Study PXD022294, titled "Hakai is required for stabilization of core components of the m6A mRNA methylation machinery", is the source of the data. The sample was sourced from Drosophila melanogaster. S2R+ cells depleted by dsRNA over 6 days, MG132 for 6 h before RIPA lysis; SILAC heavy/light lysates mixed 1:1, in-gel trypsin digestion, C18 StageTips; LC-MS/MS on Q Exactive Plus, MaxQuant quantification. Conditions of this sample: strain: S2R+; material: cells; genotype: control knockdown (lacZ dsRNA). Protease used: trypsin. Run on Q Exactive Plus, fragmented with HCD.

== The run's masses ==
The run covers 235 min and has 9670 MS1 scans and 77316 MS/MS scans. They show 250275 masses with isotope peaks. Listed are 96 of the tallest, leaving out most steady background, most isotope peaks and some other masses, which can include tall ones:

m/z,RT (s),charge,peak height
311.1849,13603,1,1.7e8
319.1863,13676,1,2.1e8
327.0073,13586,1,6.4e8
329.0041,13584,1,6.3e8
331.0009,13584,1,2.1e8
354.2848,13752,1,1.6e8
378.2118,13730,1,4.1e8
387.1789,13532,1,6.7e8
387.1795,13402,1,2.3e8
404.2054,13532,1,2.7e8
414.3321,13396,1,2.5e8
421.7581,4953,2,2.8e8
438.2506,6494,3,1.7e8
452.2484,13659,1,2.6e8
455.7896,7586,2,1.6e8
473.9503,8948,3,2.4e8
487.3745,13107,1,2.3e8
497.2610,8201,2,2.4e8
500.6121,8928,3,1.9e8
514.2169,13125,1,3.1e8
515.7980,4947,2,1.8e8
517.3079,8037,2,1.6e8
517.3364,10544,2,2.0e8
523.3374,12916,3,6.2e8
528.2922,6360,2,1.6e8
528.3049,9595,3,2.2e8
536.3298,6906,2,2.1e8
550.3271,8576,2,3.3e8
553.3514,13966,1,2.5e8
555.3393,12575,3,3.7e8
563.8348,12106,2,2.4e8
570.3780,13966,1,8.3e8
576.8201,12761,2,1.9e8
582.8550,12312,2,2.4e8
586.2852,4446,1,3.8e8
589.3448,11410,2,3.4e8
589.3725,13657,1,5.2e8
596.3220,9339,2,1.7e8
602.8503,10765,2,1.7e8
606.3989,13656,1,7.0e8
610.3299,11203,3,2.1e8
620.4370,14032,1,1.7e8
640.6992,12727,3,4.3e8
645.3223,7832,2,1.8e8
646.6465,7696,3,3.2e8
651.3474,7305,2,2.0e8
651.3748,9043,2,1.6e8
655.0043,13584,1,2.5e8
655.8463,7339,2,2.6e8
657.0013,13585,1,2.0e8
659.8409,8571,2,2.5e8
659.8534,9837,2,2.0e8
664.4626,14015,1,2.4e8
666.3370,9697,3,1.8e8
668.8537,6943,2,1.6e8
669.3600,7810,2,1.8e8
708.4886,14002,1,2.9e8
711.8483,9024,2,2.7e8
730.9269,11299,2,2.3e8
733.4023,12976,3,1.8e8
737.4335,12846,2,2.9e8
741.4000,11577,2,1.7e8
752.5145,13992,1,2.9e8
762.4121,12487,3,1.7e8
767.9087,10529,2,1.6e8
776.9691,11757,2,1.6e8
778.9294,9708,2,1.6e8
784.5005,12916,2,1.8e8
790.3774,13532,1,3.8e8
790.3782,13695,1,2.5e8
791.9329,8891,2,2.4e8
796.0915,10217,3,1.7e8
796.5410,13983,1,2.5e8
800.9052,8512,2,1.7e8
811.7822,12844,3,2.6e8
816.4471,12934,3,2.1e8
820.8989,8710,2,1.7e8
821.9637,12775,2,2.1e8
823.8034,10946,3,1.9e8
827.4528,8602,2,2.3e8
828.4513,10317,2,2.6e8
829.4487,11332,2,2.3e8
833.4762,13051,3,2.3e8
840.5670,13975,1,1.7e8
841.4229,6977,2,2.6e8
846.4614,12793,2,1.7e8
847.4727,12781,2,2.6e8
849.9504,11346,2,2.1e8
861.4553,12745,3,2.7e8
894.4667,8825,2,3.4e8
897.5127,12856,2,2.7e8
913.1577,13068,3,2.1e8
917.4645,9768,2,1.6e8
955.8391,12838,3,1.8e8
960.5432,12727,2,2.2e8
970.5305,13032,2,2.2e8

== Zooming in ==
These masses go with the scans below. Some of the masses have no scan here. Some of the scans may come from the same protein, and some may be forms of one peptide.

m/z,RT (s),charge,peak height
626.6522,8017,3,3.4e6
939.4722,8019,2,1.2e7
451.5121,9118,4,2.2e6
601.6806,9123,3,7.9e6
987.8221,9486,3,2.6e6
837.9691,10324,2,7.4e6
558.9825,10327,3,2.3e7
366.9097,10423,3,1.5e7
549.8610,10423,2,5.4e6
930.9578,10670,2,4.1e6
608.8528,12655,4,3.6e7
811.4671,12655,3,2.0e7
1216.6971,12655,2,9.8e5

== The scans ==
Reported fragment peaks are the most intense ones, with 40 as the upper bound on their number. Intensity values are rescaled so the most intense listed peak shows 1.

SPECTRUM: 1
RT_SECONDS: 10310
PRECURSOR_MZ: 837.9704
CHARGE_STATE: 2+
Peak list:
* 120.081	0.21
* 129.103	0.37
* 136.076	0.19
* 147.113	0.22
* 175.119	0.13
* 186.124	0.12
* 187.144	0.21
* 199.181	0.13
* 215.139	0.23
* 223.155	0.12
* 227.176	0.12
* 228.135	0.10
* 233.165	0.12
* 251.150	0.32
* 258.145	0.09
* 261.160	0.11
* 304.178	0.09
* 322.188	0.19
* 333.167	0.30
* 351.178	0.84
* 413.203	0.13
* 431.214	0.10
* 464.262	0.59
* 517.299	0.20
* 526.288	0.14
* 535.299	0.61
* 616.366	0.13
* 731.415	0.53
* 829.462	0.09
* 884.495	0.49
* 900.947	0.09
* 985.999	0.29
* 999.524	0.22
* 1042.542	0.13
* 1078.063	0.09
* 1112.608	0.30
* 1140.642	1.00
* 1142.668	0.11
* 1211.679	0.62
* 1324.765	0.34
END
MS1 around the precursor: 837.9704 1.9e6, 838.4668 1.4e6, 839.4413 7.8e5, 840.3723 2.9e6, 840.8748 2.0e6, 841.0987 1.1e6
Leading candidate: NVHLAPQWLVQLEK [99%]
Protein: Dynein heavy chain, cytoplasmic (Dhc64C, P37276)
Peak labels: 129.10 (y(1)-H2O), 147.11 (y(1)), 186.12 (a(2)), 223.16 (internal HL-CO), 228.14 (internal VQ), 251.15 (internal HL), 258.15 (y(2)-H2O), 322.19 (internal HLA), 333.17 (b(3)-H2O), 351.18 (b(3)), 464.26 (b(4)), 517.30 (y(4)), 535.30 (b(5)), 616.37 (y(5)), 731.42 (y(12)²⁺), 829.46 (parent-NH3²⁺), 1042.54 (b(9)-NH3), 1140.64 (y(9)), 1211.68 (y(10)), 1324.77 (y(11))

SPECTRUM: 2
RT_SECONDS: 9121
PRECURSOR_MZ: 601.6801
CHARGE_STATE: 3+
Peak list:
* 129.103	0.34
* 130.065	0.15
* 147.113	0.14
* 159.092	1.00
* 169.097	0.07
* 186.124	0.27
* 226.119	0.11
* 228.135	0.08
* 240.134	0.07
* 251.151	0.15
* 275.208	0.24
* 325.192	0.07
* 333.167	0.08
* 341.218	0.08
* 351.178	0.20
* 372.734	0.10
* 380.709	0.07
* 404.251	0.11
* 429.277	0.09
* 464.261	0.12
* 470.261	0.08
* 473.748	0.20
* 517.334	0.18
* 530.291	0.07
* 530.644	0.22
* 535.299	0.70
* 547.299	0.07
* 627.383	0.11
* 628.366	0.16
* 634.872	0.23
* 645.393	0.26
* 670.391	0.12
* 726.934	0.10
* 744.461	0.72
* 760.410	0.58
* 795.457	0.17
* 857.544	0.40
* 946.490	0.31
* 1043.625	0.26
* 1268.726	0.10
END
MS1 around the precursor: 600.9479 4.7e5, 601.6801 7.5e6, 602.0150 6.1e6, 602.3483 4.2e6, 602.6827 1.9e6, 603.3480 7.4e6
Against scan 1, this peptide measures about 128.09 Da heavier. Shared peaks include that scan's b(3), b(4), b(5) and y(1). Shifted by that mass, divided by the ion's charge: scan 1's y(4) to 645.39 (y(5) here), y(5) to 744.46 (y(6) here), y(9) to 1268.73 (y(10) here), y(12)²⁺ to 795.46 (y(13)²⁺ here).
Leading candidate: NVHLAPQWLVQLEKK [99%]
Protein: Dynein heavy chain, cytoplasmic (Dhc64C, P37276)
Peak labels: 129.10 (y(1)-H2O), 147.11 (y(1)), 159.09 (imm. W), 169.10 (internal AP), 186.12 (a(2)), 226.12 (internal PQ), 228.14 (internal VQ), 251.15 (internal HL), 275.21 (y(2)), 333.17 (b(3)-H2O), 341.22 (internal LVQ), 351.18 (b(3)), 372.73 (y(6)²⁺), 380.71 (b(7)²⁺), 404.25 (y(3)), 429.28 (y(7)²⁺), 464.26 (b(4)), 470.26 (internal VQLE), 473.75 (b(8)²⁺), 517.33 (y(4)), 530.29 (b(9)²⁺), 530.64 (y(13)³⁺), 535.30 (b(5)), 627.38 (y(5)-H2O), 628.37 (y(5)-NH3), 634.87 (y(10)²⁺), 645.39 (y(5)), 670.39 (y(11)²⁺), 726.93 (y(12)²⁺), 744.46 (y(6)), 760.41 (b(7)), 795.46 (y(13)²⁺), 857.54 (y(7)), 946.49 (b(8)), 1043.63 (y(8)), 1268.73 (y(10))

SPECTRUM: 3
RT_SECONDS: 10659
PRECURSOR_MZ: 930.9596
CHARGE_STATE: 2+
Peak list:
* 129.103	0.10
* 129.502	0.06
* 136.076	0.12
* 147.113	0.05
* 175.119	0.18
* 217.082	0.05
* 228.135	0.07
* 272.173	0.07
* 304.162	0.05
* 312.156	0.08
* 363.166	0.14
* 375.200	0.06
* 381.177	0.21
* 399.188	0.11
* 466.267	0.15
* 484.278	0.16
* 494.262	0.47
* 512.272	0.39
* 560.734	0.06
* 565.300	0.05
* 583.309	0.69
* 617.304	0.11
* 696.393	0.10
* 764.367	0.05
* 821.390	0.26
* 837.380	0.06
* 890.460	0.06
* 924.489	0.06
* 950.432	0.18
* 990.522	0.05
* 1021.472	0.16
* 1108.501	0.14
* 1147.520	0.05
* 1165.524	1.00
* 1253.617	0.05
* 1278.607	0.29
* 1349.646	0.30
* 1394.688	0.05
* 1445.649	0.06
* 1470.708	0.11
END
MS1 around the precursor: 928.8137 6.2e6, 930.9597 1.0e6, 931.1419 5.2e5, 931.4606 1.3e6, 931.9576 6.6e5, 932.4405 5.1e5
Leading candidate: [Gln->pyro-Glu]-QISSIAIGSAEGFNQAER [99%]
Protein: Dynein heavy chain, cytoplasmic (Dhc64C, P37276)
Peak labels: 175.12 (y(1)), 304.16 (y(2)), 312.16 (b(3)), 375.20 (y(3)), 381.18 (b(4)-H2O), 399.19 (b(4)), 484.28 (a(5)), 494.26 (b(5)-H2O), 512.27 (b(5)), 565.30 (b(6)-H2O), 583.31 (b(6)), 617.30 (y(5)), 696.39 (b(7)), 764.37 (y(6)), 821.39 (y(7)), 950.43 (y(8)), 1021.47 (y(9)), 1108.50 (y(10)), 1147.52 (y(11)-H2O), 1165.52 (y(11)), 1278.61 (y(12)), 1349.65 (y(13))

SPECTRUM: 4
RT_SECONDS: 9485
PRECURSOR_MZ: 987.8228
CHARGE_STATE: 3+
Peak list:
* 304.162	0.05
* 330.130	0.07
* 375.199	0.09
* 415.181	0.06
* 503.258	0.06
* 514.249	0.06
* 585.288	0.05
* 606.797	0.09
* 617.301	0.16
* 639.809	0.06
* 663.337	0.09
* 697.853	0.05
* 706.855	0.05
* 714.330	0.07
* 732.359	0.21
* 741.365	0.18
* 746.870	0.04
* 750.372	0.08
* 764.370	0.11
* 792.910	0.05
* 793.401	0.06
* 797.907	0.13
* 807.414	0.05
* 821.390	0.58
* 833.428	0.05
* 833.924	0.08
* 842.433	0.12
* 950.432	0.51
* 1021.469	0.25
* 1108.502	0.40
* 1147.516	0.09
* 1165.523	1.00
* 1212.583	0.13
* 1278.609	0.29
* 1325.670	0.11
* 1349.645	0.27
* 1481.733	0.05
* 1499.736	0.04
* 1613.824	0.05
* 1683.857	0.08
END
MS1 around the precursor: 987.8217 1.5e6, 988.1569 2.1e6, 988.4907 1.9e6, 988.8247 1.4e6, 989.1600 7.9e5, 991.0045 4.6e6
Against scan 3, the neutral mass is about 1100.54 Da heavier. Recurring here: scan 3's y(6), y(7), y(8), y(9), y(10), y(11), y(12) and y(13). Shifted by that mass: that scan's b(4) to 1499.74 (b(14) here), b(6) to 1683.86 (b(16) here).
Leading candidate: VDDLAAEQNKQISSIAIGSAEGFNQAER [99%]
Protein: Dynein heavy chain, cytoplasmic (Dhc64C, P37276)
Peak labels: 304.16 (y(2)), 330.13 (b(3)), 375.20 (y(3)), 415.18 (internal DDLA), 503.26 (y(4)), 514.25 (b(5)), 585.29 (b(6)), 606.80 (b(11)²⁺), 617.30 (y(5)), 639.81 (y(12)²⁺), 663.34 (b(12)²⁺), 697.85 (b(13)-H2O²⁺), 706.86 (b(13)²⁺), 714.33 (b(7)), 741.37 (b(14)-H2O²⁺), 750.37 (b(14)²⁺), 764.37 (y(6)), 797.91 (b(15)-H2O²⁺), 821.39 (y(7)), 833.43 (b(16)-H2O²⁺), 833.92 (b(16)-NH3²⁺), 842.43 (b(16)²⁺), 950.43 (y(8)), 1021.47 (y(9)), 1108.50 (y(10)), 1147.52 (y(11)-H2O), 1165.52 (y(11)), 1212.58 (b(11)), 1278.61 (y(12)), 1325.67 (b(12)), 1349.65 (y(13)), 1481.73 (b(14)-H2O), 1499.74 (b(14)), 1683.86 (b(16))

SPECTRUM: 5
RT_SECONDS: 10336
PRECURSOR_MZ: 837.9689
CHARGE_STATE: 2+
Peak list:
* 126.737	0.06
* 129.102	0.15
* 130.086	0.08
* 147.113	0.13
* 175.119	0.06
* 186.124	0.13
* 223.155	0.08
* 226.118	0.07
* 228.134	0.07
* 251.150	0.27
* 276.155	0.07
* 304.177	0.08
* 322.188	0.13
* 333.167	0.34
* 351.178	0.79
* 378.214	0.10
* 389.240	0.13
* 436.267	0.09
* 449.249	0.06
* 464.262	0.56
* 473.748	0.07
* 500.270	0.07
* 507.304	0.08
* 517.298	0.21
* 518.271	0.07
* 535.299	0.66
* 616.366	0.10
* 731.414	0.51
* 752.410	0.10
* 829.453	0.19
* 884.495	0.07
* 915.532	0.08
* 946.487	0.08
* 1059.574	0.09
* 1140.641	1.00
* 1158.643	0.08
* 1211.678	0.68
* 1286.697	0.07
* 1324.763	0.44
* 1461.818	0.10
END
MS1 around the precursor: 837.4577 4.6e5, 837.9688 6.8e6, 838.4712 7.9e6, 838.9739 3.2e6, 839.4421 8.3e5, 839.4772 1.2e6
The same precursor as scan 1 and at about the same time. The peaks in common include that scan's b(5), y(1), y(4), y(5), y(9), y(10), y(11) and y(12)²⁺.
Leading candidate: NVHLAPQWLVQLEK [99%]
Protein: Dynein heavy chain, cytoplasmic (Dhc64C, P37276)
Peak labels: 129.10 (y(1)-H2O), 130.09 (y(1)-NH3), 147.11 (y(1)), 186.12 (a(2)), 223.16 (internal HL-CO), 226.12 (internal PQ), 228.13 (internal VQ), 251.15 (internal HL), 276.16 (y(2)), 322.19 (internal HLA), 333.17 (b(3)-H2O), 351.18 (b(3)), 389.24 (y(3)), 436.27 (a(4)), 464.26 (b(4)), 473.75 (b(8)²⁺), 500.27 (y(4)-NH3), 507.30 (a(5)), 517.30 (y(4)), 518.27 (b(5)-NH3), 535.30 (b(5)), 616.37 (y(5)), 731.41 (y(12)²⁺), 752.41 (internal PQWLVQ), 829.45 (parent-NH3²⁺), 915.53 (y(7)), 946.49 (b(8)), 1059.57 (b(9)), 1140.64 (y(9)), 1158.64 (b(10)), 1211.68 (y(10)), 1286.70 (b(11)), 1324.76 (y(11)), 1461.82 (y(12))

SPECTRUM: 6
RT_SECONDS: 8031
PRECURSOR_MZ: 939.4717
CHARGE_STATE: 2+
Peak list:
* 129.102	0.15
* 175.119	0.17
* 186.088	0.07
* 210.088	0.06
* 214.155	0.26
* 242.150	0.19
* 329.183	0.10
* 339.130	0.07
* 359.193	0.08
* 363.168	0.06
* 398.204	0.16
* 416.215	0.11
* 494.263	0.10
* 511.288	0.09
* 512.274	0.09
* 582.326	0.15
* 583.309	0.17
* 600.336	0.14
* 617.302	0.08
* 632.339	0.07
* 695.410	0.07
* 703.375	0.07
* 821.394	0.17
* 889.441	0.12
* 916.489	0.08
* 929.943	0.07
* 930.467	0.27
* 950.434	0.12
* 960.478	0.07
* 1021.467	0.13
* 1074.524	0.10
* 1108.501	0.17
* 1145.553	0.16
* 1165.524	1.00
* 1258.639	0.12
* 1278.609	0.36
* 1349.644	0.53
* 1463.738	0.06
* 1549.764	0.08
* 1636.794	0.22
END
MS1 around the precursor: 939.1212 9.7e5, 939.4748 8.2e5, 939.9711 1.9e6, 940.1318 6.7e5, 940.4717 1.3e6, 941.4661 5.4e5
Relative to scan 3, this peptide measures about 17.02 Da heavier. The peaks in common include that scan's y(5), y(7), y(8), y(9), y(10), y(11), y(12) and y(13). Moved by the same mass: scan 3's b(3) to 329.18, b(4) to 416.22, b(6) to 600.34.
Leading candidate: QISSIAIGSAEGFNQAER [99%]
Protein: Dynein heavy chain, cytoplasmic (Dhc64C, P37276)
Peak labels: 175.12 (y(1)), 214.16 (a(2)), 242.15 (b(2)), 329.18 (b(3)), 359.19 (internal SSIA), 398.20 (b(4)-H2O), 416.22 (b(4)), 511.29 (b(5)-H2O), 512.27 (b(5)-NH3), 582.33 (b(6)-H2O), 583.31 (b(6)-NH3), 600.34 (b(6)), 617.30 (y(5)), 695.41 (b(7)-H2O), 821.39 (y(7)), 930.47 (parent-H2O²⁺), 950.43 (y(8)), 1021.47 (y(9)), 1108.50 (y(10)), 1165.52 (y(11)), 1278.61 (y(12)), 1349.64 (y(13)), 1549.76 (y(15)), 1636.79 (y(16))

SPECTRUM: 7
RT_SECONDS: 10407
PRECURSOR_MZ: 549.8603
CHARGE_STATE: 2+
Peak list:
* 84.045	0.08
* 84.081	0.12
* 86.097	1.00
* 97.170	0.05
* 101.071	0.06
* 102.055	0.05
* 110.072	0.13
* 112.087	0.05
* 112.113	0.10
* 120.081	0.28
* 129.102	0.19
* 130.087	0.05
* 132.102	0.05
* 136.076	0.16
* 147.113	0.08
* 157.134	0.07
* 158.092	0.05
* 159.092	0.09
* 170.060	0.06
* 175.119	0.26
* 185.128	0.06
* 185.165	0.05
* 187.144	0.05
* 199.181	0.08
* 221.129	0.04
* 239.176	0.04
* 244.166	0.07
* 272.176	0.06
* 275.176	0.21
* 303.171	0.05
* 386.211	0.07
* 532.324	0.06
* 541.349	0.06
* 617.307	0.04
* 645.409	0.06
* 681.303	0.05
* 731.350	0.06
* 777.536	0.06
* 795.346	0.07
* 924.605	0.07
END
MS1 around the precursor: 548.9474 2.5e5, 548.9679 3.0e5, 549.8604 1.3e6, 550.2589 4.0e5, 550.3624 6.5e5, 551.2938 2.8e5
Leading candidate: LALRLPIFR [99%]
Protein: Dynein heavy chain, cytoplasmic (Dhc64C, P37276)
Peak labels: 86.10 (imm. L/I), 112.09 (imm. R-NH3), 120.08 (imm. F), 157.13 (a(2)), 158.09 (y(1)-NH3), 175.12 (y(1)), 185.13 (b(2)), 532.32 (y(4)), 541.35 (parent-NH3²⁺), 645.41 (y(5)), 777.54 (b(7)), 924.61 (b(8))

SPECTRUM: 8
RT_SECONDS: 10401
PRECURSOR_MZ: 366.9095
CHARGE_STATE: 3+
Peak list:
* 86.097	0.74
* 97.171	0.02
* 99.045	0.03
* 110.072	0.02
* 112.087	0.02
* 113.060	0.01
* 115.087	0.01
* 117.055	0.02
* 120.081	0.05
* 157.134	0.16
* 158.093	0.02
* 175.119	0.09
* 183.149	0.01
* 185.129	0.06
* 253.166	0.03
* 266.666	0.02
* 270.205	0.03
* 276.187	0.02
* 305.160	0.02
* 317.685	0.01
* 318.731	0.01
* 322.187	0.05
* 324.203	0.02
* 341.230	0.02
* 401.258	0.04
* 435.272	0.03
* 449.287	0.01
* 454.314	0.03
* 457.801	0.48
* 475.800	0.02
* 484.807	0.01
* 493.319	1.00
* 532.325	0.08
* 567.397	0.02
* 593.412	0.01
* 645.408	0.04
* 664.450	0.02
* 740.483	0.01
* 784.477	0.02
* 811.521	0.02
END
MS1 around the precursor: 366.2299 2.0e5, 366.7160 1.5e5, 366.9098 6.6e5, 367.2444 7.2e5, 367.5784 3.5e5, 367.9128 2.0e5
Same neutral mass as scan 7, in a different charge state and at about the same time. Shared peaks include scan 7's b(2), y(1), y(4) and y(5).
Leading candidate: LALRLPIFR [99%]
Protein: Dynein heavy chain, cytoplasmic (Dhc64C, P37276)
Peak labels: 86.10 (imm. L/I), 112.09 (imm. R-NH3), 120.08 (imm. F), 157.13 (a(2)), 158.09 (y(1)-NH3), 175.12 (y(1)), 185.13 (b(2)), 266.67 (y(4)²⁺), 305.16 (y(2)-NH3), 322.19 (y(2)), 341.23 (internal ALR), 401.26 (y(6)²⁺), 435.27 (y(3)), 449.29 (y(7)-NH3²⁺), 454.31 (b(4)), 457.80 (y(7)²⁺), 484.81 (y(8)-NH3²⁺), 493.32 (y(8)²⁺), 532.33 (y(4)), 567.40 (b(5)), 645.41 (y(5)), 664.45 (b(6)), 784.48 (y(6)-NH3)

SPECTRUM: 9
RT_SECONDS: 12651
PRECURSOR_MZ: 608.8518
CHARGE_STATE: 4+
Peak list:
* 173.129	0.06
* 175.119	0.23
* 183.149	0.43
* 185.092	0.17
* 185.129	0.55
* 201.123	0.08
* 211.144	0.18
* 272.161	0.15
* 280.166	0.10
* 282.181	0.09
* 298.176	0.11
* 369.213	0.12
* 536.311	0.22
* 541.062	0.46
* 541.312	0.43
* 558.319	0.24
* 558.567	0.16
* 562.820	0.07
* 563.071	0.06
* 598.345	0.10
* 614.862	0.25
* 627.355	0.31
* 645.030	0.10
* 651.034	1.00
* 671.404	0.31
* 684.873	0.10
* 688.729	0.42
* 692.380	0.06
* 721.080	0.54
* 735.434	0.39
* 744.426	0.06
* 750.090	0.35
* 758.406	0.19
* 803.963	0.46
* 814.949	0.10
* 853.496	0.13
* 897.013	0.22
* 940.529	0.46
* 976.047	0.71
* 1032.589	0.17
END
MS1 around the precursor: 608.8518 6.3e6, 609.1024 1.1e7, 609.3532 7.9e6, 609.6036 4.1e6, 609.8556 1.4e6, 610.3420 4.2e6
Leading candidate: ALSPIASSVHQLLLIQAFRPDR [99%]
Protein: Dynein heavy chain, cytoplasmic (Dhc64C, P37276)
Peak labels: 173.13 (internal LS-CO), 175.12 (y(1)), 183.15 (internal PI-CO), 185.09 (internal SP), 185.13 (b(2)), 201.12 (internal LS), 211.14 (internal PI), 272.16 (b(3)), 280.17 (internal LSP-H2O), 282.18 (internal PIA), 298.18 (internal LSP), 369.21 (b(4)), 536.31 (y(13)³⁺), 541.06 (y(19)⁴⁺), 541.31 (y(19)⁴⁺ 13C), 558.32 (y(9)²⁺), 562.82 (y(20)⁴⁺), 563.07 (y(20)⁴⁺ 13C), 598.35 (y(15)³⁺), 614.86 (y(10)²⁺), 627.36 (y(16)³⁺), 651.03 (y(17)³⁺), 671.40 (y(11)²⁺), 688.73 (y(18)³⁺), 721.08 (y(19)³⁺), 735.43 (y(12)²⁺), 750.09 (y(20)³⁺), 803.96 (y(13)²⁺), 853.50 (y(14)²⁺), 897.01 (y(15)²⁺), 940.53 (y(16)²⁺), 976.05 (y(17)²⁺), 1032.59 (y(18)²⁺)

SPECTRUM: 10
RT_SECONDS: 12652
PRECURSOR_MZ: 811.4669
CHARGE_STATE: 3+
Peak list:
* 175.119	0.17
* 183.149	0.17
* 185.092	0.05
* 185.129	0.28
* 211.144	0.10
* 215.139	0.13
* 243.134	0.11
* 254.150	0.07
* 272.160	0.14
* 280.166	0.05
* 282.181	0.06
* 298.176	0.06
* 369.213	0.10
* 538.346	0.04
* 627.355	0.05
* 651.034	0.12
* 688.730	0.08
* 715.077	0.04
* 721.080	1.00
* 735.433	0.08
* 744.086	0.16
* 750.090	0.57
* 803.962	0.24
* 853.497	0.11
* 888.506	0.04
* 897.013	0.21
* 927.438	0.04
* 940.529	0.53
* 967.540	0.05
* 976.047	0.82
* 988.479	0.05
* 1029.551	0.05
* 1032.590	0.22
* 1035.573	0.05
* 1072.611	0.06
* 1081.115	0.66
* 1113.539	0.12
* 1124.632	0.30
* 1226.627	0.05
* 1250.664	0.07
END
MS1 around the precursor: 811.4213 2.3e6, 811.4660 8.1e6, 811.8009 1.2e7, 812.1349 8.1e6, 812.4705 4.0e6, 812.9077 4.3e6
The same neutral mass as scan 9, at another charge and at about the same time. Shared peaks include scan 9's y(13)²⁺, y(14)²⁺, y(15)²⁺, y(16)²⁺, y(17)²⁺, y(18)²⁺, y(19)³⁺ and y(20)³⁺.
Leading candidate: ALSPIASSVHQLLLIQAFRPDR [90%]
Protein: Dynein heavy chain, cytoplasmic (Dhc64C, P37276)
Peak labels: 175.12 (y(1)), 183.15 (internal PI-CO), 185.09 (internal SP), 185.13 (b(2)), 211.14 (internal PI), 254.15 (b(3)-H2O), 272.16 (b(3)), 280.17 (internal LSP-H2O), 282.18 (internal PIA), 298.18 (internal LSP), 369.21 (b(4)), 721.08 (y(19)³⁺), 735.43 (y(12)²⁺), 750.09 (y(20)³⁺), 803.96 (y(13)²⁺), 853.50 (y(14)²⁺), 888.51 (y(15)-NH3²⁺), 897.01 (y(15)²⁺), 940.53 (y(16)²⁺), 967.54 (y(17)-NH3²⁺), 976.05 (y(17)²⁺), 1032.59 (y(18)²⁺), 1072.61 (y(19)-NH3²⁺), 1081.12 (y(19)²⁺), 1124.63 (y(20)²⁺)

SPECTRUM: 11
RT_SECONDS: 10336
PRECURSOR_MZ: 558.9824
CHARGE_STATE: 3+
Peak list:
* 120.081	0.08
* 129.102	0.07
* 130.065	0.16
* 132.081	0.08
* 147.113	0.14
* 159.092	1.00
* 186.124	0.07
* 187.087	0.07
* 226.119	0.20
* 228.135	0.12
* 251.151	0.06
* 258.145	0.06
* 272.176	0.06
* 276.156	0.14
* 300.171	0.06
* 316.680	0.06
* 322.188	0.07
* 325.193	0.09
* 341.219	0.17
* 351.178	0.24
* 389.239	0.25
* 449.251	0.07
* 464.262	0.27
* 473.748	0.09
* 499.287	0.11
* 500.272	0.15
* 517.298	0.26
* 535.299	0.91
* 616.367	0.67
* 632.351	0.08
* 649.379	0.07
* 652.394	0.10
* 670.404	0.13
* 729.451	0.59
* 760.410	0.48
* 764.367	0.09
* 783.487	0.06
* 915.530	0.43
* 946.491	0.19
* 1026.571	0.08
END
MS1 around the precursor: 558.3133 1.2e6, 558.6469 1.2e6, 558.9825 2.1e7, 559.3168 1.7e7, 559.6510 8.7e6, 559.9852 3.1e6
The same neutral mass as scan 1, in a different charge state and at about the same time. Recurring here: that scan's b(3), b(4), b(5), y(1), y(4) and y(5).
Leading candidate: NVHLAPQWLVQLEK [99%]
Protein: Dynein heavy chain, cytoplasmic (Dhc64C, P37276)
Peak labels: 129.10 (y(1)-H2O), 147.11 (y(1)), 159.09 (imm. W), 186.12 (a(2)), 226.12 (internal PQ), 228.14 (internal VQ), 251.15 (internal HL), 258.15 (y(2)-H2O), 276.16 (y(2)), 300.17 (y(5)-NH3²⁺), 316.68 (b(6)²⁺), 322.19 (internal HLA), 341.22 (internal LVQ), 351.18 (b(3)), 389.24 (y(3)), 464.26 (b(4)), 473.75 (b(8)²⁺), 499.29 (y(4)-H2O), 500.27 (y(4)-NH3), 517.30 (y(4)), 535.30 (b(5)), 616.37 (y(5)), 632.35 (b(6)), 729.45 (y(6)), 760.41 (b(7)), 915.53 (y(7)), 946.49 (b(8)), 1026.57 (y(8)-NH3)

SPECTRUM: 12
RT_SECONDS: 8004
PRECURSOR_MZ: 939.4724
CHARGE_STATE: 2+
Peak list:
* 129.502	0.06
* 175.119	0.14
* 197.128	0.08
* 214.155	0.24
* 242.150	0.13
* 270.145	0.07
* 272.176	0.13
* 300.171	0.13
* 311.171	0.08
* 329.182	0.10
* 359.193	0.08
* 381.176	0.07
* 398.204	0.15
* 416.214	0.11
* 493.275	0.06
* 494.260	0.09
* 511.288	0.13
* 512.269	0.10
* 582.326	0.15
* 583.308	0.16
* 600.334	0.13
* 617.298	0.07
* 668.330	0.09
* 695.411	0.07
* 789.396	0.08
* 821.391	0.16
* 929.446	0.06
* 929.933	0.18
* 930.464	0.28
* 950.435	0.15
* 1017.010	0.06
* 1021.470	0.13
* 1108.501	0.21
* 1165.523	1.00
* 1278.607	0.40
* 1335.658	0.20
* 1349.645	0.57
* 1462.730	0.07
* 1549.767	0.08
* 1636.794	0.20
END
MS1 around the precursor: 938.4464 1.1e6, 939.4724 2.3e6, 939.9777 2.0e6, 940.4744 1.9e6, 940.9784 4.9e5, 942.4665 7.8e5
The same precursor as scan 6 and at about the same time. The peaks in common include that scan's y(8), y(9), y(10), y(11), y(12), y(13), y(15) and y(16).
Leading candidate: QISSIAIGSAEGFNQAER [99%]
Protein: Dynein heavy chain, cytoplasmic (Dhc64C, P37276)
Peak labels: 175.12 (y(1)), 214.16 (a(2)), 242.15 (b(2)), 311.17 (b(3)-H2O), 329.18 (b(3)), 359.19 (internal SSIA), 398.20 (b(4)-H2O), 416.21 (b(4)), 511.29 (b(5)-H2O), 512.27 (b(5)-NH3), 582.33 (b(6)-H2O), 583.31 (b(6)-NH3), 600.33 (b(6)), 617.30 (y(5)), 695.41 (b(7)-H2O), 821.39 (y(7)), 930.46 (parent-H2O²⁺), 950.44 (y(8)), 1021.47 (y(9)), 1108.50 (y(10)), 1165.52 (y(11)), 1278.61 (y(12)), 1349.65 (y(13)), 1462.73 (y(14)), 1549.77 (y(15)), 1636.79 (y(16))

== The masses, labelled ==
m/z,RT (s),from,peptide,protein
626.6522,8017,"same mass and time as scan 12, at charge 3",QISSIAIGSAEGFNQAER,Dhc64C
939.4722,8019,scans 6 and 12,QISSIAIGSAEGFNQAER,Dhc64C
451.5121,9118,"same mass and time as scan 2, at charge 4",NVHLAPQWLVQLEKK,Dhc64C
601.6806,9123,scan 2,NVHLAPQWLVQLEKK,Dhc64C
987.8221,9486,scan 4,VDDLAAEQNKQISSIAIGSAEGFNQAER,Dhc64C
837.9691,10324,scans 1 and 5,NVHLAPQWLVQLEK,Dhc64C
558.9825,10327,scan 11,NVHLAPQWLVQLEK,Dhc64C
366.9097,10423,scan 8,LALRLPIFR,Dhc64C
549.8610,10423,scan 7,LALRLPIFR,Dhc64C
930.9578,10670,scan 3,[Gln->pyro-Glu]-QISSIAIGSAEGFNQAER,Dhc64C
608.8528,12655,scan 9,ALSPIASSVHQLLLIQAFRPDR,Dhc64C
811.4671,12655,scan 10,ALSPIASSVHQLLLIQAFRPDR,Dhc64C
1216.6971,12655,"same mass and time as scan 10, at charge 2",ALSPIASSVHQLLLIQAFRPDR,Dhc64C

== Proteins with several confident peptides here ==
- Scans 1, 2, 3, 4, 5, 6, 7, 8, 9, 10, 11 and 12: 6 peptides of Dynein heavy chain, cytoplasmic (Dhc64C, P37276). These scans cover residues 3921-3929, 3963-3984, 4039-4066 and 4082-4096 of its 4639 residues.